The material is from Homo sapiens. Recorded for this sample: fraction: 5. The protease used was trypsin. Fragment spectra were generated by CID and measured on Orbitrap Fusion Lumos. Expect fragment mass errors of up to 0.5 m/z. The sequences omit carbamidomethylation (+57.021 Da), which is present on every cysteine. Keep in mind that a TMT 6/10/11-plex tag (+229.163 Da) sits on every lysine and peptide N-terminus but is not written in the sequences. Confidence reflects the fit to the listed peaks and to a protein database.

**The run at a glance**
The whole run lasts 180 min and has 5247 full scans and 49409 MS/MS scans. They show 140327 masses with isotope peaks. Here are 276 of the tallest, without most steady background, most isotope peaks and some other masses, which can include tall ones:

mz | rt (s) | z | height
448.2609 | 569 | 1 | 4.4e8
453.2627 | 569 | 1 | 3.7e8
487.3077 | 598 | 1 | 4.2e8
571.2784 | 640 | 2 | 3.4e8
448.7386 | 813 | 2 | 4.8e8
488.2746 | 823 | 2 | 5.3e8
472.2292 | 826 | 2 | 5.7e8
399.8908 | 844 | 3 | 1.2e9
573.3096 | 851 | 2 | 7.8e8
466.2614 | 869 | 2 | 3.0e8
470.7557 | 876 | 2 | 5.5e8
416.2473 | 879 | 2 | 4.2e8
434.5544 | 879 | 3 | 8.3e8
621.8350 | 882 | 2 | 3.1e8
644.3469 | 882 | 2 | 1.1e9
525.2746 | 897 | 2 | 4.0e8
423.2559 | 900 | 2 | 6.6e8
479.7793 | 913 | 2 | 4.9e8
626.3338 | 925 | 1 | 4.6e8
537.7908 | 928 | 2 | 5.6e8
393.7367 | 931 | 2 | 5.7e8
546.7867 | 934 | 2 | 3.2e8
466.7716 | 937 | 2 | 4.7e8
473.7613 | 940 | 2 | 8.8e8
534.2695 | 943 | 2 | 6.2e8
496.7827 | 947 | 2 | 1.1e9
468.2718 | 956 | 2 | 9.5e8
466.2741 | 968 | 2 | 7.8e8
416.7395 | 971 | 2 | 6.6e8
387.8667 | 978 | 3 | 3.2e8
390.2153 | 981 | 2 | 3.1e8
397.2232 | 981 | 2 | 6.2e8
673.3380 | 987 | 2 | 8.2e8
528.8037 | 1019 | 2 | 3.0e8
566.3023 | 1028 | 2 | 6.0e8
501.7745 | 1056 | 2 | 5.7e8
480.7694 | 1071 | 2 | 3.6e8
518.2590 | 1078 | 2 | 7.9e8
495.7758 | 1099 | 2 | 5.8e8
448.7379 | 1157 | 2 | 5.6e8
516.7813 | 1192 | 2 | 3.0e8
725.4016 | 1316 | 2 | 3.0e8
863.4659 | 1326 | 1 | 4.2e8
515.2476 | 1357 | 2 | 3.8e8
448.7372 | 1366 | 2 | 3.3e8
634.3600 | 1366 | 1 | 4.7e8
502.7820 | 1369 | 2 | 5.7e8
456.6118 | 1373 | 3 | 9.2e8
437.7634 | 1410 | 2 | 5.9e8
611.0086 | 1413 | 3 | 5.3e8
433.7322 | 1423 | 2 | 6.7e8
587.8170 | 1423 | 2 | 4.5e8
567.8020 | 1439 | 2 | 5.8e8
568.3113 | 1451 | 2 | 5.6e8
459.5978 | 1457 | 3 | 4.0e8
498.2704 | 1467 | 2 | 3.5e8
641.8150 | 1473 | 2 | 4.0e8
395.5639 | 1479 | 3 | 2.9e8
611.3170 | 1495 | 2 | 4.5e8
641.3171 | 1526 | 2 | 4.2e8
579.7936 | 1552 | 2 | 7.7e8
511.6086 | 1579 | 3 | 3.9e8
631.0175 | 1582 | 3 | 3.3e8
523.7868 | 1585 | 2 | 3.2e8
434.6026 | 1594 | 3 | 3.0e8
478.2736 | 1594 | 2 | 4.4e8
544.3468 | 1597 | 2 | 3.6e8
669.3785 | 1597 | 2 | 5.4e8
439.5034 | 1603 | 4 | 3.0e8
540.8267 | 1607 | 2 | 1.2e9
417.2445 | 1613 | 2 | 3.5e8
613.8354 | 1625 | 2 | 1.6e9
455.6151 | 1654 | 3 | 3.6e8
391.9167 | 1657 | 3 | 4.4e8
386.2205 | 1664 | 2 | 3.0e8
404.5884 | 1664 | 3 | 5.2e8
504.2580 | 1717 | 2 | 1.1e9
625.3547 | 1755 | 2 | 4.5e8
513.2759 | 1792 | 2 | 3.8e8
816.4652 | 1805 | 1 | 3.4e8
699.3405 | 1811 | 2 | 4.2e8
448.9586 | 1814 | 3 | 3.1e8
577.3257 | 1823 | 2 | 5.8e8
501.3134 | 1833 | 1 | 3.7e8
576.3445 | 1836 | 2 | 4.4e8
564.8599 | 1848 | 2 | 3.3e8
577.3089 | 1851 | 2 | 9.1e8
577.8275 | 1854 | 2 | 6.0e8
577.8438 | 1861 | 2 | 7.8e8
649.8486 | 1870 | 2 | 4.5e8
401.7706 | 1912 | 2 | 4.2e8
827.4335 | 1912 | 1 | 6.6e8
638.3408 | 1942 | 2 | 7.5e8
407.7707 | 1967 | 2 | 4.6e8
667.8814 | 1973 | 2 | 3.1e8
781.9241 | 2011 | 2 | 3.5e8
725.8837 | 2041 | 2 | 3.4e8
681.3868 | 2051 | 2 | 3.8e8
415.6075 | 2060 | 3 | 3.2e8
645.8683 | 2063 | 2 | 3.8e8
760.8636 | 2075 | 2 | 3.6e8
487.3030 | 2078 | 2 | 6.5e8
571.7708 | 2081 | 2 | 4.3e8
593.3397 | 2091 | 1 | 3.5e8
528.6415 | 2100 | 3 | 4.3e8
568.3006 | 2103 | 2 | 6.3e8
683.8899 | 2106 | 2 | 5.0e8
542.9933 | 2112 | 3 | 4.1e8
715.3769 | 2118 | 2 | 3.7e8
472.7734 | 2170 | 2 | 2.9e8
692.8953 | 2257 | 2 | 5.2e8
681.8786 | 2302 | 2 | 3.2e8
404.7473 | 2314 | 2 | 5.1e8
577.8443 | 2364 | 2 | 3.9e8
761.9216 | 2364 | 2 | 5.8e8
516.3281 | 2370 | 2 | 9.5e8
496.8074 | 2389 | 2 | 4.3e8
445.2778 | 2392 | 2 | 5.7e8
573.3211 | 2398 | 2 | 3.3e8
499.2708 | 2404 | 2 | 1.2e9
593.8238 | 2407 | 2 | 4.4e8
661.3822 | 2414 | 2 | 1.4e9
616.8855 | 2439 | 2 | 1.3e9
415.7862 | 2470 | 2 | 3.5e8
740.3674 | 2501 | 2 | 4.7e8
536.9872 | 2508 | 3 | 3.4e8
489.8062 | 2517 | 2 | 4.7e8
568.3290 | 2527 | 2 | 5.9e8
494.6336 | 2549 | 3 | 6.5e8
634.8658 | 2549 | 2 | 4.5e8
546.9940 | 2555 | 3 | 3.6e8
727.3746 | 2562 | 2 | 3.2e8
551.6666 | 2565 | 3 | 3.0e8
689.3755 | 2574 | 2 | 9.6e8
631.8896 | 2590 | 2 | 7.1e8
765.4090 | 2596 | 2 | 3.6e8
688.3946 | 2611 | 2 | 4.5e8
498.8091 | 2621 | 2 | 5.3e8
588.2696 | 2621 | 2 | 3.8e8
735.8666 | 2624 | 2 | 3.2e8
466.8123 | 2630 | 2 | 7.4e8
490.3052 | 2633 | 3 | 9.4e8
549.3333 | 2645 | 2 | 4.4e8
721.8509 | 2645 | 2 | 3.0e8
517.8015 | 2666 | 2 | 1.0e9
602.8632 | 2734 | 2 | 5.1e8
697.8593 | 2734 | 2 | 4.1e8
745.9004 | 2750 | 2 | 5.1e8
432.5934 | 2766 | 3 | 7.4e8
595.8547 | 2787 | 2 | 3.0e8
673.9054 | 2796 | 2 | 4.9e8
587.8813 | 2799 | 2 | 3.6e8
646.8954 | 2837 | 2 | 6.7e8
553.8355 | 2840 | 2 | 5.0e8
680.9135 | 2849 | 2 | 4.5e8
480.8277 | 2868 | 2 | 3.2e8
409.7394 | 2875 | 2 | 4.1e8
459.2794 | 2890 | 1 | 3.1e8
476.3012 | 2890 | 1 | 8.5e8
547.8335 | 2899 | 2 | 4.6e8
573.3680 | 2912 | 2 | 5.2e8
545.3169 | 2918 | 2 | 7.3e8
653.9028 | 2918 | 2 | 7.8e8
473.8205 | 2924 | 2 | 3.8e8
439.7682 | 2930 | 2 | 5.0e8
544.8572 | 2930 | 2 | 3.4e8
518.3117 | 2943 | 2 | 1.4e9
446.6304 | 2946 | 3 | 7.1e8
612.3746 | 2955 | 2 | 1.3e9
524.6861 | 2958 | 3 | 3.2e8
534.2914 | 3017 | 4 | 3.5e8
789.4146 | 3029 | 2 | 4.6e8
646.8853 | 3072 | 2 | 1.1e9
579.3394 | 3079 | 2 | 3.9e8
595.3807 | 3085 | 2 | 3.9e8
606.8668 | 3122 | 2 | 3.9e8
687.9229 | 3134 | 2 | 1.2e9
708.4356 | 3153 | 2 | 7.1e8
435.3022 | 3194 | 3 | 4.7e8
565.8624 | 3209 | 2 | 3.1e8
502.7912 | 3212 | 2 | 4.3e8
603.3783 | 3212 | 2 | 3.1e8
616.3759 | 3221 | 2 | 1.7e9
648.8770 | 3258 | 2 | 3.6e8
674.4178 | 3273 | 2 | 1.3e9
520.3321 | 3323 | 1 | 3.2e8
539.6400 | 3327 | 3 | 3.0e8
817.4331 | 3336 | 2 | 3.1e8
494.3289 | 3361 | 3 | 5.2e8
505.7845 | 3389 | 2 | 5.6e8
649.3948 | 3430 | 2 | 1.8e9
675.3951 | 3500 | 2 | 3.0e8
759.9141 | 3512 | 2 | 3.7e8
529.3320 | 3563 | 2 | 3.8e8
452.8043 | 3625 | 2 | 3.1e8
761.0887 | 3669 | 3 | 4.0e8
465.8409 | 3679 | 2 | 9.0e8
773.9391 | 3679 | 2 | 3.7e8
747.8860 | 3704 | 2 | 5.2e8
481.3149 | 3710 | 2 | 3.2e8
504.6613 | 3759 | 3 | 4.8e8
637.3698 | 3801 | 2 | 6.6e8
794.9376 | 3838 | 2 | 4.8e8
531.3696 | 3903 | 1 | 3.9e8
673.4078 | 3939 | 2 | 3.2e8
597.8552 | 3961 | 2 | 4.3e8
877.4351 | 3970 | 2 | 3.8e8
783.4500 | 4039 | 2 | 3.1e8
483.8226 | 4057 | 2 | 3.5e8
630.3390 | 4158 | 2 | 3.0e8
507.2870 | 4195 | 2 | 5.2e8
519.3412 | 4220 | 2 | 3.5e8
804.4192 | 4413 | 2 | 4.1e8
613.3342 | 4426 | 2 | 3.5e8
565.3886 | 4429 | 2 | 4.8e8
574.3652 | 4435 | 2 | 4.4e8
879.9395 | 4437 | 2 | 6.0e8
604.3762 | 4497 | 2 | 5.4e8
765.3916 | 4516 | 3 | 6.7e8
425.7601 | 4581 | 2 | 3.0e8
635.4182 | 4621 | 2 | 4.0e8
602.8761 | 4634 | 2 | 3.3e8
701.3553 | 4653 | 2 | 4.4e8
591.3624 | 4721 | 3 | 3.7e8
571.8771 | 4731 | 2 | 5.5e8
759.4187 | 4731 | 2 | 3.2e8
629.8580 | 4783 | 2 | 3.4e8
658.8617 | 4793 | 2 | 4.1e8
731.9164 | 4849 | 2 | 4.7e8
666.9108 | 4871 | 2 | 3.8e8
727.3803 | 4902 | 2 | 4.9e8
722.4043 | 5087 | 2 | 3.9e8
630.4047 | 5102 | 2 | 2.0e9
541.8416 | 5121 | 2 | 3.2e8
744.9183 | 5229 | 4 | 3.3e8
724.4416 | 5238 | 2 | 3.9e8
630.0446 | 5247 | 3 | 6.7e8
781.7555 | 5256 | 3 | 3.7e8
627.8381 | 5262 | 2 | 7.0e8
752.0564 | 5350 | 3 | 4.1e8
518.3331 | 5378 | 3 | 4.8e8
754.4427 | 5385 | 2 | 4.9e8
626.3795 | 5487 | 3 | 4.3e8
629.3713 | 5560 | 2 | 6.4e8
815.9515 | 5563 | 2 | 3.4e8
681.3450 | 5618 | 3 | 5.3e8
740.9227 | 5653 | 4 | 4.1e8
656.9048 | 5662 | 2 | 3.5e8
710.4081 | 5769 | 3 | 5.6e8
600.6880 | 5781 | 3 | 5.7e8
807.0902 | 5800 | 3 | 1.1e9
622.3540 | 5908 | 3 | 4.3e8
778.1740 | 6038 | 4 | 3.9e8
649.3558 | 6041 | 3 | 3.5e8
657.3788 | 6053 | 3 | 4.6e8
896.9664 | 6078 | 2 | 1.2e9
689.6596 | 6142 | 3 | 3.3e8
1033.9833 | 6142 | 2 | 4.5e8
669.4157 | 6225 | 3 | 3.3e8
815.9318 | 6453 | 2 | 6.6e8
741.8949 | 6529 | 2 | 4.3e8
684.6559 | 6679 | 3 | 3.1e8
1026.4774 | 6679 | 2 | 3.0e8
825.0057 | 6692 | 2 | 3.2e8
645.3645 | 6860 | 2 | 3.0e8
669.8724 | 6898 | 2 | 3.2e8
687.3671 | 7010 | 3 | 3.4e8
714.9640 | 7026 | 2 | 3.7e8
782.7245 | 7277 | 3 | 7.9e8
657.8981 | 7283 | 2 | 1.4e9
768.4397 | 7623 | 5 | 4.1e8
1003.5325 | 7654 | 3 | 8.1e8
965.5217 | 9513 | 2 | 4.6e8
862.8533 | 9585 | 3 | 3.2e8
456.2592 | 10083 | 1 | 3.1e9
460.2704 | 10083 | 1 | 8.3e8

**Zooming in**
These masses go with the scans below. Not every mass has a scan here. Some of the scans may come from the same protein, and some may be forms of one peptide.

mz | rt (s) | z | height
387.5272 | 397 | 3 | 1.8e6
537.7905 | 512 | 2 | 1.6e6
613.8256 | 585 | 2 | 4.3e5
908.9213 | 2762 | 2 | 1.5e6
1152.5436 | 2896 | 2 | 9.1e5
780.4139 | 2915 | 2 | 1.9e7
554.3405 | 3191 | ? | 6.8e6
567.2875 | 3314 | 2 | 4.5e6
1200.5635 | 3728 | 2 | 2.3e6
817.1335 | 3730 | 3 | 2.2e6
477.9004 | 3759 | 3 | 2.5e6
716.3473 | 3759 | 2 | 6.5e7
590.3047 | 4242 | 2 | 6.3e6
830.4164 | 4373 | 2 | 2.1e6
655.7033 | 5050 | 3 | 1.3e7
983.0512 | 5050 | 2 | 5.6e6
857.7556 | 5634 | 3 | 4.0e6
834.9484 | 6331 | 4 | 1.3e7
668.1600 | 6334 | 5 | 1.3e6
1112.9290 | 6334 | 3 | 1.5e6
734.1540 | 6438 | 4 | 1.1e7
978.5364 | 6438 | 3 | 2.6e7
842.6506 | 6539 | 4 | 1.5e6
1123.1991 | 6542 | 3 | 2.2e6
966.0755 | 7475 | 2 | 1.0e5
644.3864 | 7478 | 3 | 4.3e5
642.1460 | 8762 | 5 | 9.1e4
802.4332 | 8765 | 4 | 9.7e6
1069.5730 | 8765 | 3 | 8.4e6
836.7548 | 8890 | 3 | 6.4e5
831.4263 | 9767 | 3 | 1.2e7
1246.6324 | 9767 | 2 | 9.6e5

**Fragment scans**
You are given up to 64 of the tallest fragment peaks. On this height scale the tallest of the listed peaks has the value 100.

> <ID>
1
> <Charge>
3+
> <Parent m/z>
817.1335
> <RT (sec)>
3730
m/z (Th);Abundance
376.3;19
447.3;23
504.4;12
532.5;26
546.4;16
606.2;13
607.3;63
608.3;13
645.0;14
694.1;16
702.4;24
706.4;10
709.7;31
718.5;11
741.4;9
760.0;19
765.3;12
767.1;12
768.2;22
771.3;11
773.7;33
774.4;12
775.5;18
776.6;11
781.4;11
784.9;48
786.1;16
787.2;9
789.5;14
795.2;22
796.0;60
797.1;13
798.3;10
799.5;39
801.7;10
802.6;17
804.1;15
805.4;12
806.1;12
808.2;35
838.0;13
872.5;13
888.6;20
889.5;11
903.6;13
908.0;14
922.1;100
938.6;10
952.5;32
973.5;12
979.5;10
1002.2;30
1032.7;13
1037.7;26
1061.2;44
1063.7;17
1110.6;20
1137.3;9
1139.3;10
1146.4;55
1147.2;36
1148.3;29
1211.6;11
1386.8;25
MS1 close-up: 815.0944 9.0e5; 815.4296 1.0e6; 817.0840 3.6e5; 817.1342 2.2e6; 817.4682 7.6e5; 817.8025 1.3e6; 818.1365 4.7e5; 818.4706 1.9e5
Likeliest peptide: VYDVKPGAEEQTQVAK
Confidence: very strong, 99%
From: N-terminal kinase-like protein (SCYL1, Q96KG9)
Fragment annotation: 376.3 is y1; 447.3 is y2; 532.5 is b5^2; 546.4 is y3; 607.3 is b3; 608.3 is b3 M+1; 645.0 is b8^2; 694.1 is y11^2; 706.4 is b4; 709.7 is b9^2; 773.7 is b10^2; 775.5 is y5; 776.6 is y5 M+1; 838.0 is b11^2; 872.5 is y12^2; 888.6 is b12^2; 903.6 is y6; 922.1 is y13^2; 952.5 is b13^2; 979.5 is y14^2; 1002.2 is b14^2; 1032.7 is y7; 1037.7 is b15^2; 1061.2 is y15^2; 1063.7 is b5; 1386.8 is y11

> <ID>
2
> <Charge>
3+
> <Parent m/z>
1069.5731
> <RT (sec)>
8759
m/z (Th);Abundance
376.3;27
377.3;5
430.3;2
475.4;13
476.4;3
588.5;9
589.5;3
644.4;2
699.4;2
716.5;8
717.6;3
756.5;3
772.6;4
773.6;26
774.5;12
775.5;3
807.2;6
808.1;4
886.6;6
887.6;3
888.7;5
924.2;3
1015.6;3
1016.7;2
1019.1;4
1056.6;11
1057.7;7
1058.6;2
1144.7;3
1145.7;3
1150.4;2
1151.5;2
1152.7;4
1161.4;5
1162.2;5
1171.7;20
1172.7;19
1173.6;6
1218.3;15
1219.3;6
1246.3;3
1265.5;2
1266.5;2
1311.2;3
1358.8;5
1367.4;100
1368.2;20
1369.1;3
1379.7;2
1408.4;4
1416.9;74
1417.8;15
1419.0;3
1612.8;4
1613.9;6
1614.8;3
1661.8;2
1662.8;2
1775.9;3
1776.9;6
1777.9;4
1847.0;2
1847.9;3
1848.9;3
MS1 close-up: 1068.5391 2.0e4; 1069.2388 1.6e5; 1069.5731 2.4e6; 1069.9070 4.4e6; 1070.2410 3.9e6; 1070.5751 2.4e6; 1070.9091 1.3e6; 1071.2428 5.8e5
Likeliest peptide: TVTLQGNLDPCALYASEEEIGQLVK
Confidence: very strong, 99%
From: Uroporphyrinogen decarboxylase (UROD, P06132)
Fragment annotation: 376.3 is y1; 377.3 is y1 M+1; 430.3 is b2; 475.4 is y2; 476.4 is y2 M+1; 588.5 is y3; 589.5 is y3 M+1; 644.4 is b4; 699.4 is y4-NH3; 716.5 is y4; 717.6 is y4 M+1; 756.5 is y5-NH3; 772.6 is b5; 773.6 is y5; 774.5 is y5 M+1; 886.6 is y6; 887.6 is y6 M+1; 888.7 is b14^2; 924.2 is b15^2; 1015.6 is y7; 1056.6 is b8; 1057.7 is b8 M+1; 1144.7 is y8; 1145.7 is y8 M+1; 1171.7 is b9; 1218.3 is y20^2; 1246.3 is b21^2; 1612.8 is b13; 1775.9 is b14; 1847.0 is b15

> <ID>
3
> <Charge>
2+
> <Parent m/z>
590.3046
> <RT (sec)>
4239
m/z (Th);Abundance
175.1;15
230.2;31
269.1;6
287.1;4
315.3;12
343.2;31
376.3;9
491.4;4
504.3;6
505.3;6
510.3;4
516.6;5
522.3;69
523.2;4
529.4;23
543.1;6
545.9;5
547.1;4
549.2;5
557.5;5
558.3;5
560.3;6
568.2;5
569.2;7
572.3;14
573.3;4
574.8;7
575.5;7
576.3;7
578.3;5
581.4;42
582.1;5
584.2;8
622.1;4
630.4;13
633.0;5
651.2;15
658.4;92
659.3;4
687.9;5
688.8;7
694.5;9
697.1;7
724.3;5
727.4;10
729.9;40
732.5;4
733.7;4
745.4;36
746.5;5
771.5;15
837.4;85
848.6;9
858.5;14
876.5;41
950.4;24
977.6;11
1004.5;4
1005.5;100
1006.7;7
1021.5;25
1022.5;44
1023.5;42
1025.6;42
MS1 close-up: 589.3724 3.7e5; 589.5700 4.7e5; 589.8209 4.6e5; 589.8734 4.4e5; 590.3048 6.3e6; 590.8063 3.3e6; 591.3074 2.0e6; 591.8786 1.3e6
Likeliest peptide: LWESMER
Confidence: very strong, 99%
From: Pleckstrin homology-like domain family B member 1 (PHLDB1, Q86UU1)
Fragment annotation: 175.1 is y1; 287.1 is y2-NH3; 315.3 is a1; 343.2 is b1; 504.3 is y4-H2O; 505.3 is y4-NH3; 522.3 is y4; 523.2 is y4 M+1; 529.4 is b2; 581.4 is precursor-H2O^2; 630.4 is a3; 651.2 is y5; 658.4 is b3; 659.3 is b3 M+1; 727.4 is b4-H2O; 745.4 is b4; 746.5 is b4 M+1; 837.4 is y6; 858.5 is b5-H2O; 876.5 is b5; 1005.5 is b6; 1006.7 is b6 M+1

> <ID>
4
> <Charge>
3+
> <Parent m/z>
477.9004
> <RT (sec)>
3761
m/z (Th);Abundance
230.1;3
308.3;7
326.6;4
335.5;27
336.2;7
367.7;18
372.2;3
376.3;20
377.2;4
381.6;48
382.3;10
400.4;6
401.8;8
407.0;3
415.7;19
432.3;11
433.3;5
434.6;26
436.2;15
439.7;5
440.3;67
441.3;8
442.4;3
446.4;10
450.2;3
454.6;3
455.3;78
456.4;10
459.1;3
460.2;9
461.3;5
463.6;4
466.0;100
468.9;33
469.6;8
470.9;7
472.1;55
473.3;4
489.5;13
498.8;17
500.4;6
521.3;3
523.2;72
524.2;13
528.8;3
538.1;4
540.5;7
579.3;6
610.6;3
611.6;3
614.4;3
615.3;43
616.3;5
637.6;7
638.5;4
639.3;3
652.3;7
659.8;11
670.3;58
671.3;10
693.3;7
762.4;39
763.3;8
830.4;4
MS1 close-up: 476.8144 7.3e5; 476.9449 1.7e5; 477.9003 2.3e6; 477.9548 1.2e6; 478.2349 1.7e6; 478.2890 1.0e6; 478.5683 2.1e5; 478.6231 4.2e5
Likeliest peptide: AAQDFFSTCR
Confidence: very strong, 99%
From: Uroporphyrinogen decarboxylase (UROD, P06132)
Fragment annotation: 335.5 is y5^2; 372.2 is b2; 381.6 is b5^2; 436.2 is y3; 446.4 is b6-H2O^2; 455.3 is b6^2; 472.1 is precursor-H2O^3; 498.8 is b7^2; 500.4 is b3; 523.2 is y4; 524.2 is y4 M+1; 615.3 is b4; 616.3 is b4 M+1; 670.3 is y5; 671.3 is y5 M+1; 762.4 is b5; 763.3 is b5 M+1

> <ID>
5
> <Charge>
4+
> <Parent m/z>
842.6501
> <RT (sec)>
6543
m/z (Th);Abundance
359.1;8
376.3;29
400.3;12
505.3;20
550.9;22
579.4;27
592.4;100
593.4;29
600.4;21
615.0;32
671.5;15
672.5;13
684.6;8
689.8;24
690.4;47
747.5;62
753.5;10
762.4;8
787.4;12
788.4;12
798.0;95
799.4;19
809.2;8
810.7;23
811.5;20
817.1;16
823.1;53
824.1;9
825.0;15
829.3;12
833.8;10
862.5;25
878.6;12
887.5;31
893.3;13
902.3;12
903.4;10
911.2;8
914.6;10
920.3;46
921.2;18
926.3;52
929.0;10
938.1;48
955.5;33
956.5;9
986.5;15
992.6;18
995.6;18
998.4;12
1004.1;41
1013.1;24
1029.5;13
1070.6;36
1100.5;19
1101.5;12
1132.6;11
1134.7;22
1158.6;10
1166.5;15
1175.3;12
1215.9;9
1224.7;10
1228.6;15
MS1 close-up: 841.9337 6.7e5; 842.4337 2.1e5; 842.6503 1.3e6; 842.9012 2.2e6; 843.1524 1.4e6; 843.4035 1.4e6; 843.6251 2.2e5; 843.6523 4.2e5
Likeliest peptide: AVSIAQDDAGADDWETDPDFVNDVSEK
Confidence: very strong, 99%
From: Src substrate cortactin (CTTN, Q14247)
Fragment annotation: 376.3 is y1; 400.3 is b2; 505.3 is y2; 592.4 is y3; 593.4 is y3 M+1; 600.4 is b4; 615.0 is b11^2; 671.5 is b5; 747.5 is y11^2; 798.0 is y12^2; 799.4 is b6; 823.1 is b14^2; 862.5 is y13^2; 878.6 is b15-H2O^2; 887.5 is b15^2; 914.6 is b7; 920.3 is y6; 921.2 is y6 M+1; 929.0 is b16-H2O^2; 938.1 is b16^2; 955.5 is y14^2; 986.5 is b17-H2O^2; 995.6 is b17^2; 1004.1 is y15-H2O^2; 1013.1 is y15^2; 1029.5 is b8; 1070.6 is y16^2; 1100.5 is b9; 1134.7 is y18^2; 1175.3 is b20^2; 1224.7 is b21^2; 1228.6 is b11

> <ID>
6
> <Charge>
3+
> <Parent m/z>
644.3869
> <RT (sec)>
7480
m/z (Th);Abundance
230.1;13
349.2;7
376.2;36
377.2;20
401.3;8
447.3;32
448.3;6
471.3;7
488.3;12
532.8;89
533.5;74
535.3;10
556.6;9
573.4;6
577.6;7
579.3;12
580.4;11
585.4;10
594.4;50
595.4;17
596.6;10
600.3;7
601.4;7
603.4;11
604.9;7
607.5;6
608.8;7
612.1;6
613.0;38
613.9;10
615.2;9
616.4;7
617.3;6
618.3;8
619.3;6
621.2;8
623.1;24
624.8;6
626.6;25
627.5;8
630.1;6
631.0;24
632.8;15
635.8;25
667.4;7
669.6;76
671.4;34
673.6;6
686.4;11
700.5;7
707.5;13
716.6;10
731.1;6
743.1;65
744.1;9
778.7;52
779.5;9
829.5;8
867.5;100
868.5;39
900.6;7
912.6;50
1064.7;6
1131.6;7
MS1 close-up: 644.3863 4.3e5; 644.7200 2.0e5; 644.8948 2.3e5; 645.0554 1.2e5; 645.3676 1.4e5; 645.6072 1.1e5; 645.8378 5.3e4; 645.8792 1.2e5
Likeliest peptide: EAGLAPVPM(ox)IIFAK
Confidence: very strong, 99%
From: Uroporphyrinogen decarboxylase (UROD, P06132)
Fragment annotation: 376.2 is y1; 447.3 is y2; 448.3 is y2 M+1; 532.8 is y7^2; 556.6 is b9^2; 594.4 is y3; 595.4 is y3 M+1; 600.3 is b4; 613.0 is b10^2; 631.0 is y9^2; 669.6 is b11^2; 671.4 is b5; 707.5 is y4; 743.1 is b12^2; 778.7 is b13^2; 867.5 is b7; 868.5 is b7 M+1; 1064.7 is y7

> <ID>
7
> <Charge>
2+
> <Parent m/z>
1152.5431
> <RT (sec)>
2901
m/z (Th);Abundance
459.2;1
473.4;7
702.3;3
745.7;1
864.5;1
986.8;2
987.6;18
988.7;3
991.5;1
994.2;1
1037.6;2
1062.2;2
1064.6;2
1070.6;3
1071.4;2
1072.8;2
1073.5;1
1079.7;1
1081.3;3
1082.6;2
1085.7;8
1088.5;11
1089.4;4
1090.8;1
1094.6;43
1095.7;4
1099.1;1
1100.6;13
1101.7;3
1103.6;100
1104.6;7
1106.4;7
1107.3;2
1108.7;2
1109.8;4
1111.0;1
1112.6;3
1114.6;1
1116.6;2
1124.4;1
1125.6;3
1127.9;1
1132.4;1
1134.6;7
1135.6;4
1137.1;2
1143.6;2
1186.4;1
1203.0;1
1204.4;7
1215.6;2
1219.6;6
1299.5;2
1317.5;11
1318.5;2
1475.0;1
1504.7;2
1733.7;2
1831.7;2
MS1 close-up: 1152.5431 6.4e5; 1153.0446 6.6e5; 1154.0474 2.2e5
Likeliest peptide: TQSSS(ph)CEDLPSTTQPK
Confidence: very weak, 30%
Not ruled out: TQSS(ph)SCEDLPSTTQPK (very weak, 30%); TQS(ph)SSCEDLPSTTQPK (very weak, 25%)
From: a variant or close relative of Peripheral plasma membrane protein CASK (CASK, O14936)
Fragment annotation under the best match: 473.4 is y2; 702.3 is b5-H3PO4; 987.6 is y7; 988.7 is y7 M+1; 991.5 is b7-H3PO4; 1082.6 is y8-H2O; 1089.4 is b7; 1100.6 is y8; 1101.7 is y8 M+1; 1103.6 is precursor-H3PO4^2; 1106.4 is b8-H3PO4; 1107.3 is b8-H3PO4 M+1; 1186.4 is b8-H2O; 1204.4 is b8; 1219.6 is b9-H3PO4; 1299.5 is b9-H2O; 1317.5 is b9; 1318.5 is b9 M+1; 1733.7 is b14-H3PO4

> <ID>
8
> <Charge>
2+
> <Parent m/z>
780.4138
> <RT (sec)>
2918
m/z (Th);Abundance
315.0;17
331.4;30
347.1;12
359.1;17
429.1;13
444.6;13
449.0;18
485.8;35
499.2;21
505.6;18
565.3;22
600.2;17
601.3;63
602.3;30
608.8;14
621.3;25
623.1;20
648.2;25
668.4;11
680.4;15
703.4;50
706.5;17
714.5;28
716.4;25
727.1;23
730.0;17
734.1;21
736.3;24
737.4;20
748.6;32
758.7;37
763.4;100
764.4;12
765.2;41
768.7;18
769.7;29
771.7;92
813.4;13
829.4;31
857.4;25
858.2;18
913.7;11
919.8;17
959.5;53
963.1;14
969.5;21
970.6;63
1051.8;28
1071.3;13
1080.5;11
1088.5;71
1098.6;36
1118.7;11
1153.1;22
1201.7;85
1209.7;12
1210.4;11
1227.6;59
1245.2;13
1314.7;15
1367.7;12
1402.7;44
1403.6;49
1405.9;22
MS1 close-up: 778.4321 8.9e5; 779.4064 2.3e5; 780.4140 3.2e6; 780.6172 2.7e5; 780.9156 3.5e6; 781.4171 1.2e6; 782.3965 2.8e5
Likeliest peptide: ELEQQLQESAR
Confidence: very strong, 99%
From: Pleckstrin homology-like domain family B member 1 (PHLDB1, Q86UU1)
Fragment annotation: 359.1 is b1; 601.3 is b3 or y10^2; 703.4 is y6; 771.7 is precursor-H2O^2; 813.4 is y7-H2O; 857.4 is b5; 858.2 is b5 M+1; 959.5 is y8; 970.6 is b6; 1080.5 is b7-H2O; 1088.5 is y9; 1098.6 is b7; 1201.7 is y10; 1209.7 is b8-H2O; 1227.6 is b8; 1314.7 is b9; 1367.7 is b10-H2O

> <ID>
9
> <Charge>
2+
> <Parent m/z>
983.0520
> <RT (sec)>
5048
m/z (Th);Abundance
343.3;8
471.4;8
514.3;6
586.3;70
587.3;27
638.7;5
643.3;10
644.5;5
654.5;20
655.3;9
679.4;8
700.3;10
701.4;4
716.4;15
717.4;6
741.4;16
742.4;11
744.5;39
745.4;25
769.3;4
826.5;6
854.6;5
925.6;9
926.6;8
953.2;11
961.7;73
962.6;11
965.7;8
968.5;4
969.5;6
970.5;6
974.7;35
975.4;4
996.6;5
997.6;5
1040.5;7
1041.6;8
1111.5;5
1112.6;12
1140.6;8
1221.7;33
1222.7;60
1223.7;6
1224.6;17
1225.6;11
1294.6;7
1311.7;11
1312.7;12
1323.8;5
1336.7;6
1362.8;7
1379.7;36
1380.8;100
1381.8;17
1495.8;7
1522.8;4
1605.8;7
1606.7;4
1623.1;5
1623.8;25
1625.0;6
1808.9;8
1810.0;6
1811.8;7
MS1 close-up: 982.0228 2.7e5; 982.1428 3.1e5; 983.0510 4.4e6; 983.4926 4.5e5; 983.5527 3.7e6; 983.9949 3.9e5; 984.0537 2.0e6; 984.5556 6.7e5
Likeliest peptide: LQDGTPQAALSPLTPAR
Confidence: very strong, 99%
From: Smoothelin (SMTN, P53814)
Fragment annotation: 471.4 is b2; 586.3 is b3; 587.3 is b3 M+1; 643.3 is b4; 644.5 is b4 M+1; 654.5 is y6; 655.3 is y6 M+1; 716.4 is a5; 741.4 is y7; 744.5 is b5; 745.4 is b5 M+1; 854.6 is y8; 925.6 is y9; 969.5 is b7; 996.6 is y10; 1040.5 is b8; 1111.5 is b9; 1221.7 is y12; 1224.6 is b10; 1225.6 is b10 M+1; 1294.6 is b11-NH3; 1311.7 is b11; 1362.8 is y14-NH3; 1379.7 is y14; 1380.8 is a12

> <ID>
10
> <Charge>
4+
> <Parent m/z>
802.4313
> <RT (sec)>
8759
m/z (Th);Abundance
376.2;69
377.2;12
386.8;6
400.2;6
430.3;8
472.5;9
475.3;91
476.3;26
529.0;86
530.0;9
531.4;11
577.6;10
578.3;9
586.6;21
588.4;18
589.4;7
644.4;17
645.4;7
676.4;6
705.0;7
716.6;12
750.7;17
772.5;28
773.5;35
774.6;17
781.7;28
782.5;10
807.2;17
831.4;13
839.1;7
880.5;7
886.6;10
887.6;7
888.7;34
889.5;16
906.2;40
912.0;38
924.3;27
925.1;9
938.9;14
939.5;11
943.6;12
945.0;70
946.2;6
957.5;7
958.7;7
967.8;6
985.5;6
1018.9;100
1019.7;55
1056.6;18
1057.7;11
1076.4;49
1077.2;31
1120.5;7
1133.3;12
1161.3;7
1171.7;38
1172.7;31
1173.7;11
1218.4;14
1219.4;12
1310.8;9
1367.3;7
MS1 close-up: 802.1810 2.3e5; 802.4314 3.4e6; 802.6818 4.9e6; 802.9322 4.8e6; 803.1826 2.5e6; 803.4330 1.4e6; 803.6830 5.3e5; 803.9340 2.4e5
Same neutral mass as scan 2, at another charge and at about the same time. Recurring here: scan 2's b15^2, y1, y2, y3, y4, y5, y6 and y20^2.
Likeliest peptide: TVTLQGNLDPCALYASEEEIGQLVK
Confidence: very strong, 99%
From: Uroporphyrinogen decarboxylase (UROD, P06132)
Fragment annotation: 376.2 is y1; 377.2 is y1 M+1; 386.8 is b5^2; 430.3 is b2; 475.3 is y2; 476.3 is y2 M+1; 529.0 is b8^2; 531.4 is b3; 586.6 is b9^2; 588.4 is y3; 589.4 is y3 M+1; 644.4 is b4; 645.4 is b4 M+1; 716.6 is y4; 750.7 is b12^2; 772.5 is b5; 773.5 is y5; 774.6 is y5 M+1; 807.2 is b13^2; 886.6 is y6; 888.7 is b14^2; 924.3 is b15^2; 943.6 is b7; 967.8 is b16^2; 1018.9 is y16^2; 1056.6 is b8; 1057.7 is b8 M+1; 1076.4 is y17^2; 1161.3 is b19^2; 1171.7 is b9; 1172.7 is b9 M+1; 1218.4 is y20^2

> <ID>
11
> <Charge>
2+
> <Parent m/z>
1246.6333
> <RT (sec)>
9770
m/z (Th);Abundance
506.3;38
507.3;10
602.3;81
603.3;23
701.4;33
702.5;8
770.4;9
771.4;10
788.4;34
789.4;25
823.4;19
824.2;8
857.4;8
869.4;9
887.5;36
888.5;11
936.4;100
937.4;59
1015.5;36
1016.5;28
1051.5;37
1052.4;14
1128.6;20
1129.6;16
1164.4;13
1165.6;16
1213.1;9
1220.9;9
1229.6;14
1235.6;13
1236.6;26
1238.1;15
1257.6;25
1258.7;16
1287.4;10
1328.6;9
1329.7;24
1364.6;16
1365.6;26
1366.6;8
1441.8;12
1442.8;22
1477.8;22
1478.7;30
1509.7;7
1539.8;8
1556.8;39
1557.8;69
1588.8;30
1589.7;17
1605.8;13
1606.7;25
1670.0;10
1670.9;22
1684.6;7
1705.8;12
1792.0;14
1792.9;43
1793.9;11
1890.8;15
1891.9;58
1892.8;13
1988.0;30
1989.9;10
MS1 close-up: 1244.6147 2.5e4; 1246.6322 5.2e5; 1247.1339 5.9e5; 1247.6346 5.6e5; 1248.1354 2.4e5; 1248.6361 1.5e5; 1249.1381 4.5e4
Likeliest peptide: QEDVSVQLEALDIMADMLSR
Confidence: very strong, 99%
From: Cullin-associated NEDD8-dissociated protein 1 (CAND1, Q86VP6)
Fragment annotation: 506.3 is y4; 507.3 is y4 M+1; 602.3 is b3; 701.4 is b4; 702.5 is b4 M+1; 770.4 is b5-H2O; 771.4 is b5-NH3; 788.4 is b5; 823.4 is y7; 824.2 is y7 M+1; 869.4 is b6-H2O; 887.5 is b6; 888.5 is b6 M+1; 936.4 is y8; 937.4 is y8 M+1; 1015.5 is b7; 1016.5 is b7 M+1; 1051.5 is y9; 1052.4 is y9 M+1; 1128.6 is b8; 1129.6 is b8 M+1; 1164.4 is y10; 1229.6 is a9; 1235.6 is y11; 1257.6 is b9; 1258.7 is b9 M+1; 1328.6 is b10; 1364.6 is y12; 1441.8 is b11; 1477.8 is y13; 1539.8 is b12-NH3; 1556.8 is b12; 1588.8 is y14-NH3; 1589.7 is y14-NH3 M+1; 1605.8 is y14; 1670.0 is b13; 1792.0 is y16; 1890.8 is y17

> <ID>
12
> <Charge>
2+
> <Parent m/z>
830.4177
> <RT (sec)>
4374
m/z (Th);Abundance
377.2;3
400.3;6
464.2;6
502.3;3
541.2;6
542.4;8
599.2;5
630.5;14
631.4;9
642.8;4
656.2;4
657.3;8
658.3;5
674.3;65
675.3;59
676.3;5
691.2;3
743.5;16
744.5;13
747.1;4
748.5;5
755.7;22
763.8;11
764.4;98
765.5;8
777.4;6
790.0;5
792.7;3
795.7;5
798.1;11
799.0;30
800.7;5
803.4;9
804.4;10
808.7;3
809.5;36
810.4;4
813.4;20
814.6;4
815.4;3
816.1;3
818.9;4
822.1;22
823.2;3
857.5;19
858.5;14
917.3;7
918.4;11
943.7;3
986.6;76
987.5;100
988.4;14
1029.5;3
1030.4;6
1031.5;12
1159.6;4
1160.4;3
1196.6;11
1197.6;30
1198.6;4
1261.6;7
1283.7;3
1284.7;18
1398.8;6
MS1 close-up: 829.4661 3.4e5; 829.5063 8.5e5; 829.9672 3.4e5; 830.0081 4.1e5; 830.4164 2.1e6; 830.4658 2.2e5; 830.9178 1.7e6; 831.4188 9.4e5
Likeliest peptide: AVTELNEPLSNED
Confidence: very strong, 99%
From: 14-3-3 protein eta (YWHAH, Q04917)
Fragment annotation: 377.2 is y3; 400.3 is b2; 464.2 is y4; 630.5 is b4; 656.2 is y6-H2O; 657.3 is y6-NH3; 674.3 is y6; 743.5 is b5; 803.4 is y7; 857.5 is b6; 917.3 is y8; 986.6 is b7; 1030.4 is y9; 1159.6 is y10; 1160.4 is y10 M+1; 1196.6 is b9; 1283.7 is b10

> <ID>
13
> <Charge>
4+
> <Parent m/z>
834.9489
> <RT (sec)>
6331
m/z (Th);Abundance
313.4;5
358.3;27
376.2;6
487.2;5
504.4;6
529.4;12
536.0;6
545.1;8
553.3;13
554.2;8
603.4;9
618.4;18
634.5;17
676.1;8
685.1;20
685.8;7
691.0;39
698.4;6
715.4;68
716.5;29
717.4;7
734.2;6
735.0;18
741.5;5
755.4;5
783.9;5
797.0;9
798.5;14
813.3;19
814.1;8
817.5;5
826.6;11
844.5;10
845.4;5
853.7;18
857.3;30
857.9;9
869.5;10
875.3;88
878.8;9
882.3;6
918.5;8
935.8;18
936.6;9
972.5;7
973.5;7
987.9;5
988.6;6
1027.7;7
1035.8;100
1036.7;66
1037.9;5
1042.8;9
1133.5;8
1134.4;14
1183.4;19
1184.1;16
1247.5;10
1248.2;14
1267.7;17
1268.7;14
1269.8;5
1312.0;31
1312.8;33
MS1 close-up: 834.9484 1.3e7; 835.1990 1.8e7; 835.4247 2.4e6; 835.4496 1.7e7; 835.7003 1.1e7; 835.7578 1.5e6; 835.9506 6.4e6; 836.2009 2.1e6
Likeliest peptide: DALPEYSTFDVNMKPVVQEPNQK
Confidence: very strong, 99%
From: Large ribosomal subunit protein bL19m (MRPL19, P49406)
Fragment annotation: 358.3 is y1-H2O or y4^2; 376.2 is y1; 504.4 is y2; 529.4 is b3; 618.4 is y3; 634.5 is y9^2; 698.4 is y4-NH3; 715.4 is y4; 716.5 is y4 M+1; 755.4 is b5; 813.3 is y10^2; 844.5 is y5; 845.4 is y5 M+1; 857.3 is b13^2; 869.5 is y11-H2O^2; 878.8 is y11^2; 918.5 is b6; 935.8 is y12^2; 972.5 is y6; 1035.8 is b14^2; 1042.8 is y14^2; 1133.5 is b16^2; 1183.4 is b17^2; 1247.5 is b18^2; 1267.7 is y9; 1268.7 is y9 M+1; 1312.0 is b19^2

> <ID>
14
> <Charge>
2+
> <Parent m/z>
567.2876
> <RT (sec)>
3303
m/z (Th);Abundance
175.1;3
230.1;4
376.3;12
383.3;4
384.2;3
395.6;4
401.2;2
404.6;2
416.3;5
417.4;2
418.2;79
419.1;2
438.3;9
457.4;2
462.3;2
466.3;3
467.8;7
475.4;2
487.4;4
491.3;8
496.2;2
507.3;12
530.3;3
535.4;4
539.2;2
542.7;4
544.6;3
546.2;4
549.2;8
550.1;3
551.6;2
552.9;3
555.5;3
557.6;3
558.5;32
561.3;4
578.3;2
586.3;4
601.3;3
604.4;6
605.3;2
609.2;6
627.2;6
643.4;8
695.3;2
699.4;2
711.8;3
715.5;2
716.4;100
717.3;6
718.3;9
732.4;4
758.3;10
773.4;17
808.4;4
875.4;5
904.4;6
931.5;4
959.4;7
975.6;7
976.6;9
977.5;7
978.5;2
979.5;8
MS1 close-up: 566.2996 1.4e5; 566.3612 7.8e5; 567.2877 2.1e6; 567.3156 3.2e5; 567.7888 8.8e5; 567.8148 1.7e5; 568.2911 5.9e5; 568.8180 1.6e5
Likeliest peptide: WANDGWR
Confidence: strong, 95%
From: Protein SCAF11 (SCAF11, Q99590)
Fragment annotation: 175.1 is y1; 401.2 is y3-NH3; 416.3 is b1; 417.4 is b1 M+1; 418.2 is y3; 419.1 is y3 M+1; 487.4 is b2; 558.5 is precursor-H2O^2; 601.3 is b3; 699.4 is b4-NH3; 716.4 is b4; 717.3 is b4 M+1; 718.3 is y6; 773.4 is b5; 959.4 is b6

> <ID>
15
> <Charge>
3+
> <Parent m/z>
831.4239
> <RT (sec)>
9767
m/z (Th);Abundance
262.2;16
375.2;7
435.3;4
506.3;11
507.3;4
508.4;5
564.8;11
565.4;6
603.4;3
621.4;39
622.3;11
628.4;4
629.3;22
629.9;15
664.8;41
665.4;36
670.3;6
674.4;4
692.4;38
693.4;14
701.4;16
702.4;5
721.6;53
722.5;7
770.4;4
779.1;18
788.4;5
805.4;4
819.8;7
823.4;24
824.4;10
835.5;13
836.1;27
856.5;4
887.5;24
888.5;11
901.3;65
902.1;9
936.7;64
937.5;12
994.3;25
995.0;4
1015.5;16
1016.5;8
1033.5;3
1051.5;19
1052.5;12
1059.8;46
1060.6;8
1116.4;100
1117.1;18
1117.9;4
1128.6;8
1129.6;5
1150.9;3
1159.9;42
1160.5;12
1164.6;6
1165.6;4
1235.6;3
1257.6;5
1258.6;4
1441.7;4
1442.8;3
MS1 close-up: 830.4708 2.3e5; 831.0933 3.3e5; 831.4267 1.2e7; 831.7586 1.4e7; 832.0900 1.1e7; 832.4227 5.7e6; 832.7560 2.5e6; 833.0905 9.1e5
The same neutral mass as scan 11, at another charge and at about the same time. The peaks in common include that scan's b8, b9, b11, y4, y7, y9, y10 and y11.
Likeliest peptide: QEDVSVQLEALDIMADMLSR
Confidence: very strong, 99%
From: Cullin-associated NEDD8-dissociated protein 1 (CAND1, Q86VP6)
Fragment annotation: 262.2 is y2; 375.2 is y3; 506.3 is y4; 507.3 is y4 M+1; 564.8 is b8^2; 603.4 is y5-H2O; 621.4 is y5; 622.3 is y5 M+1; 629.3 is b9^2; 664.8 is b10^2; 692.4 is y6; 693.4 is y6 M+1; 701.4 is b4; 702.4 is b4 M+1; 721.6 is b11^2; 779.1 is b12^2; 788.4 is b5; 805.4 is y7-H2O; 823.4 is y7; 824.4 is y7 M+1; 835.5 is b13^2; 887.5 is b6; 888.5 is b6 M+1; 901.3 is b14^2; 936.7 is b15^2; 994.3 is b16^2; 1015.5 is b7; 1016.5 is b7 M+1; 1033.5 is y9-H2O; 1051.5 is y9; 1052.5 is y9 M+1; 1059.8 is b17^2; 1116.4 is b18^2; 1128.6 is b8; 1129.6 is b8 M+1; 1159.9 is b19^2; 1164.6 is y10; 1165.6 is y10 M+1; 1235.6 is y11; 1257.6 is b9; 1258.6 is b9 M+1; 1441.7 is b11; 1442.8 is b11 M+1

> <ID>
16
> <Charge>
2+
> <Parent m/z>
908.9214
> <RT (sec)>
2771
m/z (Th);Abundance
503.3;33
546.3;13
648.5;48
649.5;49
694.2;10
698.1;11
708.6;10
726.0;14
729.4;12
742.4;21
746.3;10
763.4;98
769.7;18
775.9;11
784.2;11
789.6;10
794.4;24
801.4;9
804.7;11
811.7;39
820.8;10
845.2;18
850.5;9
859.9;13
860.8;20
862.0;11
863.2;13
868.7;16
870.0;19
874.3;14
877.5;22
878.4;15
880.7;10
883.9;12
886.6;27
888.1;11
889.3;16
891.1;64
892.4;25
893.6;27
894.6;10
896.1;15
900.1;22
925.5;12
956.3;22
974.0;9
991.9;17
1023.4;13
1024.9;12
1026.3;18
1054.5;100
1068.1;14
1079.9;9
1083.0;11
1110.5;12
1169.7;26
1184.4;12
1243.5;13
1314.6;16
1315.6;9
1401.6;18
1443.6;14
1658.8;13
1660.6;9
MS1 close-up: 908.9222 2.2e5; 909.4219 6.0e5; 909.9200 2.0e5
Likeliest peptide: GESAGYMEPYEAQR
Confidence: very strong, 99%
From: SH2 domain-containing adapter protein B (SHB, Q15464)
Fragment annotation: 503.3 is y4 or b3; 546.3 is a4; 763.4 is y6; 794.4 is b6; 892.4 is y7; 900.1 is precursor-H2O^2; 925.5 is b7; 1023.4 is y8; 1054.5 is b8; 1243.5 is y10; 1314.6 is y11 or b10; 1401.6 is y12; 1443.6 is b11

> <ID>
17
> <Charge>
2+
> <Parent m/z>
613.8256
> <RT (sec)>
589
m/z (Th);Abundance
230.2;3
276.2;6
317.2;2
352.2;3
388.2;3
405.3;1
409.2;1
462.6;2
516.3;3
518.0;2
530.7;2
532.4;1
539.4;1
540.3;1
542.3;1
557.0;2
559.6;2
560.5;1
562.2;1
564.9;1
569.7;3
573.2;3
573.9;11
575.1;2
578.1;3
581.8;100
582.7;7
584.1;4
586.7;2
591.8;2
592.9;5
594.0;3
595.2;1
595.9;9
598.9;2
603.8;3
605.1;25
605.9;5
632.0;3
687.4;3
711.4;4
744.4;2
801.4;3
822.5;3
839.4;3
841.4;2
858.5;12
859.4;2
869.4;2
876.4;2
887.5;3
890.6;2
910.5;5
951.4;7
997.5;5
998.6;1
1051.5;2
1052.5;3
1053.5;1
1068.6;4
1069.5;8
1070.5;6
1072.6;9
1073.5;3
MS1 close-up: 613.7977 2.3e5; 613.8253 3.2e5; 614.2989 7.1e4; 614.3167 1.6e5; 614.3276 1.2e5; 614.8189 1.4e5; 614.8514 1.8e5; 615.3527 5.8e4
Likeliest peptide: SAQGNGGGPPR
Confidence: very strong, 99%
From: N-terminal kinase-like protein (SCYL1, Q96KG9)
Fragment annotation: 317.2 is b1; 352.2 is y3-NH3; 388.2 is b2; 516.3 is b3; 573.2 is b4; 605.1 is precursor-H2O^2; 687.4 is b5; 711.4 is y8; 801.4 is b7; 822.5 is y9-NH3; 839.4 is y9; 858.5 is b8; 859.4 is b8 M+1; 910.5 is y10; 1052.5 is b10; 1053.5 is b10 M+1

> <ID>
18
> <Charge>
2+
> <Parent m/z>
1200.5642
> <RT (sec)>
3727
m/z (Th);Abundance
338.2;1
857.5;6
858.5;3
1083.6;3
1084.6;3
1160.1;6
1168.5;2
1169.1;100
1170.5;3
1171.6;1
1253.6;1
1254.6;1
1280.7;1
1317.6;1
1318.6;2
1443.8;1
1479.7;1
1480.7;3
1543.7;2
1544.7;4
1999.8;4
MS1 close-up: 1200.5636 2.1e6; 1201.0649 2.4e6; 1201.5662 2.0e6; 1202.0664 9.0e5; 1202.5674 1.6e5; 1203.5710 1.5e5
Likeliest peptide: GPVSGTEPEPVYSM(ox)EAADYR
Confidence: weak, 60%
Not ruled out: other (weak, 40%)
From: Src substrate cortactin (CTTN, Q14247), if the peptide is right
Fragment annotation: 338.2 is y2; 857.5 is b7; 858.5 is b7 M+1; 1083.6 is b9; 1317.6 is y11; 1543.7 is y13; 1999.8 is y18-NH3

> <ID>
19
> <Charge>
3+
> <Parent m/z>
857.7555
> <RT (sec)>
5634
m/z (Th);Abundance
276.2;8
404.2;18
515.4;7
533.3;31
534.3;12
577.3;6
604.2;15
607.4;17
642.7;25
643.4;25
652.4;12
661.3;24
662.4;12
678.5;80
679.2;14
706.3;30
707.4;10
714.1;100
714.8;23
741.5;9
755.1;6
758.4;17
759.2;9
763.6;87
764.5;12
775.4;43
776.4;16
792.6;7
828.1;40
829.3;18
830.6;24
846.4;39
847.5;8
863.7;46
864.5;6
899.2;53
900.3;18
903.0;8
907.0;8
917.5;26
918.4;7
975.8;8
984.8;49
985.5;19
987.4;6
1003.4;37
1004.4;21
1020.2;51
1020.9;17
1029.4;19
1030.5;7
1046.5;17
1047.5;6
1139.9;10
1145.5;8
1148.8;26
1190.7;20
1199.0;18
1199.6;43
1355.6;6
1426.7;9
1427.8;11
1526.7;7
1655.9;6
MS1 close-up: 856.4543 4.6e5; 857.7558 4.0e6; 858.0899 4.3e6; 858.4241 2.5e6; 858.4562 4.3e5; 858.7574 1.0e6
Likeliest peptide: M(ox)EAEPAEPLAAAVEAANGAEQTR
Confidence: very strong, 99%
From: Smoothelin (SMTN, P53814)
Fragment annotation: 276.2 is y2; 404.2 is y3; 533.3 is y4; 534.3 is y4 M+1; 577.3 is b3; 604.2 is y5; 607.4 is b9^2; 643.4 is y6-H2O; 661.3 is y6; 662.4 is y6 M+1; 678.5 is b11^2; 706.3 is b4; 707.4 is b4 M+1; 714.1 is b12^2; 758.4 is y7-NH3; 763.6 is b13^2; 775.4 is y7; 776.4 is y7 M+1; 828.1 is b14^2; 846.4 is y8; 847.5 is y8 M+1; 863.7 is b15^2; 899.2 is b16^2; 917.5 is y9; 918.4 is y9 M+1; 975.8 is b18-H2O^2; 984.8 is b18^2; 985.5 is b7-H2O; 1003.4 is b7; 1004.4 is b7 M+1; 1020.2 is b19^2; 1029.4 is y10-NH3; 1030.5 is y10-NH3 M+1; 1046.5 is y10; 1047.5 is y10 M+1; 1145.5 is y11; 1148.8 is b21^2; 1199.0 is b22^2; 1355.6 is b11; 1426.7 is b12

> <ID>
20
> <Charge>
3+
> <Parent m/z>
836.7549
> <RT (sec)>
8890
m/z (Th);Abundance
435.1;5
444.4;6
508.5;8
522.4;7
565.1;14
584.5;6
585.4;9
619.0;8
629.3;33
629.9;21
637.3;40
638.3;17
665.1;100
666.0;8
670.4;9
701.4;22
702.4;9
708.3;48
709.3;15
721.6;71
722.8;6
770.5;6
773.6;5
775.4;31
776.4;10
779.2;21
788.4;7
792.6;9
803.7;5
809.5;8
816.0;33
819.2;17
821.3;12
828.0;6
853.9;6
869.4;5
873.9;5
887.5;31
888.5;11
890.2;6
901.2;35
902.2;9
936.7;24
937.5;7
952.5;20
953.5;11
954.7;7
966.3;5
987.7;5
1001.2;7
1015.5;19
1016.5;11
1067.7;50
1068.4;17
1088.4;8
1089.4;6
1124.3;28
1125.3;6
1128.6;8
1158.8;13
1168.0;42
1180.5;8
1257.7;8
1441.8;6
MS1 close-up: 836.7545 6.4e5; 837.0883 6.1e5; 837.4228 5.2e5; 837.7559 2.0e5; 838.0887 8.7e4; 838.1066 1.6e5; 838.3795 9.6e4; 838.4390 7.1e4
Compared with scan 11, the neutral mass is about 15.99 Da heavier. Recurring here: scan 11's b4, b5, b6, b7, b8, b9 and b11. Moved by the same mass: that scan's y4 to 522.4, y8 to 952.5, y10 to 1180.5.
Likeliest peptide: QEDVSVQLEALDIMADM(ox)LSR
Confidence: very strong, 99%
From: Cullin-associated NEDD8-dissociated protein 1 (CAND1, Q86VP6)
Fragment annotation: 522.4 is y4; 565.1 is b8^2; 585.4 is b3-NH3; 629.3 is b9^2; 637.3 is y5; 638.3 is y5 M+1; 665.1 is b10^2; 701.4 is b4; 702.4 is b4 M+1; 708.3 is y6; 709.3 is y6 M+1; 721.6 is b11^2; 779.2 is b12^2; 788.4 is b5; 821.3 is y7-H2O; 869.4 is b6-H2O; 887.5 is b6; 888.5 is b6 M+1; 901.2 is b14^2; 936.7 is b15^2; 952.5 is y8; 953.5 is y8 M+1; 1015.5 is b7; 1016.5 is b7 M+1; 1067.7 is b17^2; 1124.3 is b18^2; 1128.6 is b8; 1158.8 is b19-H2O^2; 1168.0 is b19^2; 1180.5 is y10; 1257.7 is b9; 1441.8 is b11

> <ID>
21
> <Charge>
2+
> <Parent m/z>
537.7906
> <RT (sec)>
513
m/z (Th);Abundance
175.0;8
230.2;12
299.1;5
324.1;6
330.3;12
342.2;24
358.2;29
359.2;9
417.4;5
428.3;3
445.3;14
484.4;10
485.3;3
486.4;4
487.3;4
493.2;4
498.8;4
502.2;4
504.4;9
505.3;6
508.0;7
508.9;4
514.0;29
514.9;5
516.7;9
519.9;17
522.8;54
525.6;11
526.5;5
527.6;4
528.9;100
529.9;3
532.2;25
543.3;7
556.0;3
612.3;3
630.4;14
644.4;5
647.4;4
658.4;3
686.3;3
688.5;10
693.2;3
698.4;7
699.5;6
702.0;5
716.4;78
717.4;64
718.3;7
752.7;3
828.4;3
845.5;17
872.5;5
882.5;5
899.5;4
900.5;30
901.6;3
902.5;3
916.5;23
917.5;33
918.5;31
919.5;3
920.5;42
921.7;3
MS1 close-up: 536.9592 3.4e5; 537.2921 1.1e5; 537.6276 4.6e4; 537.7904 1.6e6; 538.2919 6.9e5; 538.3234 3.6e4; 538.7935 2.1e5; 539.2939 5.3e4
Likeliest peptide: QSSPSPSR
Confidence: very strong, 99%
From: SH2 domain-containing adapter protein B (SHB, Q15464)
Fragment annotation: 175.0 is y1; 330.3 is a1; 342.2 is y3-NH3; 358.2 is b1; 359.2 is y3; 417.4 is a2; 445.3 is b2; 504.4 is a3; 528.9 is precursor-H2O^2; 532.2 is b3; 543.3 is y5; 630.4 is y6; 698.4 is b5-H2O; 716.4 is b5; 717.4 is y7; 718.3 is y7 M+1; 872.5 is a7; 882.5 is b7-H2O; 900.5 is b7; 901.6 is b7 M+1

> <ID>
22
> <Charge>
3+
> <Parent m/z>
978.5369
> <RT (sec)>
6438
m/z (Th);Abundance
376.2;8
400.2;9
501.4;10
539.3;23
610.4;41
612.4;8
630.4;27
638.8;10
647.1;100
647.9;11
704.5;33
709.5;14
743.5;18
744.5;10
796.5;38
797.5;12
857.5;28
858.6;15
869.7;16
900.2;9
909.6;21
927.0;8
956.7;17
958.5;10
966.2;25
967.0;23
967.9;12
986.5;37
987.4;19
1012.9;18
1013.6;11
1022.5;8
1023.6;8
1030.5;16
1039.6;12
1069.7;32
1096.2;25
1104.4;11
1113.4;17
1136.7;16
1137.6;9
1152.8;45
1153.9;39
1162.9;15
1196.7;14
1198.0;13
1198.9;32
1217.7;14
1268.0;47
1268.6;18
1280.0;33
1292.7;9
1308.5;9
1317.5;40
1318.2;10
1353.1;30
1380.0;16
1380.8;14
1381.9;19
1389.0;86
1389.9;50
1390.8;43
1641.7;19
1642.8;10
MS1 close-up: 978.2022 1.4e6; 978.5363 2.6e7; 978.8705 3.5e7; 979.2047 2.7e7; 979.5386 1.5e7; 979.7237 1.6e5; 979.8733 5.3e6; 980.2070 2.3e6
Relative to scan 12, this peptide measures about 1273.77 Da heavier. Shared peaks include scan 12's b2, b4, b5, b6, b7 and b9.
Likeliest peptide: AVTELNEPLSNEDRNLLSVAYK
Confidence: very strong, 99%
From: 14-3-3 protein eta (YWHAH, Q04917)
Fragment annotation: 376.2 is y1; 400.2 is b2; 501.4 is b3; 539.3 is y2; 610.4 is y3; 612.4 is b4-H2O; 630.4 is b4; 647.1 is y9^2; 704.5 is y10^2; 709.5 is y4; 743.5 is b5; 744.5 is b5 M+1; 796.5 is y5; 797.5 is y5 M+1; 857.5 is b6; 858.6 is b6 M+1; 869.7 is y13^2; 909.6 is y6; 956.7 is b15^2; 958.5 is a7; 986.5 is b7; 987.4 is b7 M+1; 1022.5 is y7; 1069.7 is b17^2; 1096.2 is y17^2; 1113.4 is b18^2; 1136.7 is y8; 1137.6 is y8 M+1; 1152.8 is y18^2; 1162.9 is b19^2; 1196.7 is b9; 1198.0 is b20^2; 1268.0 is y20^2; 1280.0 is b21^2; 1292.7 is y9; 1317.5 is y21^2; 1641.7 is b13; 1642.8 is b13 M+1

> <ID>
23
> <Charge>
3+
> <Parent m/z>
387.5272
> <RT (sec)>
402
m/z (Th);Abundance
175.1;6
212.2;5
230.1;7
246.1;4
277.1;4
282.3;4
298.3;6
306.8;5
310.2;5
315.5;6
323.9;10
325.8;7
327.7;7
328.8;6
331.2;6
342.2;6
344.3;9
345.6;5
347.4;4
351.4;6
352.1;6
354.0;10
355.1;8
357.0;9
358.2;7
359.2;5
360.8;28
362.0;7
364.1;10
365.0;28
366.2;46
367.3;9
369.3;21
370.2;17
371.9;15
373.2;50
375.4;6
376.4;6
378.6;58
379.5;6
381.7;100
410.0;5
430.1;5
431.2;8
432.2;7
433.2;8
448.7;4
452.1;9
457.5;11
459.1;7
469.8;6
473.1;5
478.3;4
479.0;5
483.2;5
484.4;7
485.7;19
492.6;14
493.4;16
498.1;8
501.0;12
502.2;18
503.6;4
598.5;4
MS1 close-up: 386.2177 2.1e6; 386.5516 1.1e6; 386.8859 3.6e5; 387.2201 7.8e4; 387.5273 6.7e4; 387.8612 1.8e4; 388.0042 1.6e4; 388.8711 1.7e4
Likeliest peptide: no confident match

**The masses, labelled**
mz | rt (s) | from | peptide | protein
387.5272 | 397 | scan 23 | unassigned | -
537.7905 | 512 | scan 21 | QSSPSPSR | SHB
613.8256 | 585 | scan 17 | SAQGNGGGPPR | SCYL1
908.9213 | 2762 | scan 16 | GESAGYMEPYEAQR | SHB
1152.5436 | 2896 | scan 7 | TQSSS(ph)CEDLPSTTQPK (site uncertain) | a variant or close relative of CASK
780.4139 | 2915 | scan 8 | ELEQQLQESAR | PHLDB1
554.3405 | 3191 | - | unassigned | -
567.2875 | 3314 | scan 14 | WANDGWR | SCAF11
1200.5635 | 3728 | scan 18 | GPVSGTEPEPVYSM(ox)EAADYR (uncertain) | CTTN, if the peptide is right
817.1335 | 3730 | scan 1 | VYDVKPGAEEQTQVAK | SCYL1
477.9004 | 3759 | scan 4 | AAQDFFSTCR | UROD
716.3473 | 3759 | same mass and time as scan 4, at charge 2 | AAQDFFSTCR | UROD
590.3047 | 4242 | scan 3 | LWESMER | PHLDB1
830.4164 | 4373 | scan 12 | AVTELNEPLSNED | YWHAH
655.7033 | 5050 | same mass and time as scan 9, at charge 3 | LQDGTPQAALSPLTPAR | SMTN
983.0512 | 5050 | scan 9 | LQDGTPQAALSPLTPAR | SMTN
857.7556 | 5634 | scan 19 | M(ox)EAEPAEPLAAAVEAANGAEQTR | SMTN
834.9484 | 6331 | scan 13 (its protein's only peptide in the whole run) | DALPEYSTFDVNMKPVVQEPNQK | MRPL19 (rests on one peptide)
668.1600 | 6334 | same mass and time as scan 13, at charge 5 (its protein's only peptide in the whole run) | DALPEYSTFDVNMKPVVQEPNQK | MRPL19 (rests on one peptide)
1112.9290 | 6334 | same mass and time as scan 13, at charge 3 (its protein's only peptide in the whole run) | DALPEYSTFDVNMKPVVQEPNQK | MRPL19 (rests on one peptide)
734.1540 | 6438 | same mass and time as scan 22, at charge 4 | AVTELNEPLSNEDRNLLSVAYK | YWHAH
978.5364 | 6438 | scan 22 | AVTELNEPLSNEDRNLLSVAYK | YWHAH
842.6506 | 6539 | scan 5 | AVSIAQDDAGADDWETDPDFVNDVSEK | CTTN
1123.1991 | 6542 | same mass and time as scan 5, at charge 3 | AVSIAQDDAGADDWETDPDFVNDVSEK | CTTN
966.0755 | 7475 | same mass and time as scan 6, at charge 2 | EAGLAPVPM(ox)IIFAK | UROD
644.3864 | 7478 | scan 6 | EAGLAPVPM(ox)IIFAK | UROD
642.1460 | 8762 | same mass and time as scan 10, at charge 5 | TVTLQGNLDPCALYASEEEIGQLVK | UROD
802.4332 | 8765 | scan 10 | TVTLQGNLDPCALYASEEEIGQLVK | UROD
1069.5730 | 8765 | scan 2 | TVTLQGNLDPCALYASEEEIGQLVK | UROD
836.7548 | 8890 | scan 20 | QEDVSVQLEALDIMADM(ox)LSR | CAND1
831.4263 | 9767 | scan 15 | QEDVSVQLEALDIMADMLSR | CAND1
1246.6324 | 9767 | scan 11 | QEDVSVQLEALDIMADMLSR | CAND1

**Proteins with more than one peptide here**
- Scans 1 and 17: 2 peptides of N-terminal kinase-like protein (SCYL1, Q96KG9). These scans cover residues 47-62 and 165-175 of its 808 residues.
- Scans 2, 4, 6 and 10: 3 peptides of Uroporphyrinogen decarboxylase (UROD, P06132). These scans cover residues 51-60, 250-263 and 298-322 of its 367 residues.
- Scans 3 and 8: 2 peptides of Pleckstrin homology-like domain family B member 1 (PHLDB1, Q86UU1). These scans cover residues 675-681 and 736-746 of its 1377 residues.
- Scans 9 and 19: 2 peptides of Smoothelin (SMTN, P53814). These scans cover residues 347-363 and 545-567 of its 917 residues.
- Scans 12 and 22: 2 peptides of 14-3-3 protein eta (YWHAH, Q04917). These scans cover residues 29-50 of its 246 residues.
- Scans 16 and 21: 2 peptides of SH2 domain-containing adapter protein B (SHB, Q15464). These scans cover residues 263-276 and 361-368 of its 509 residues.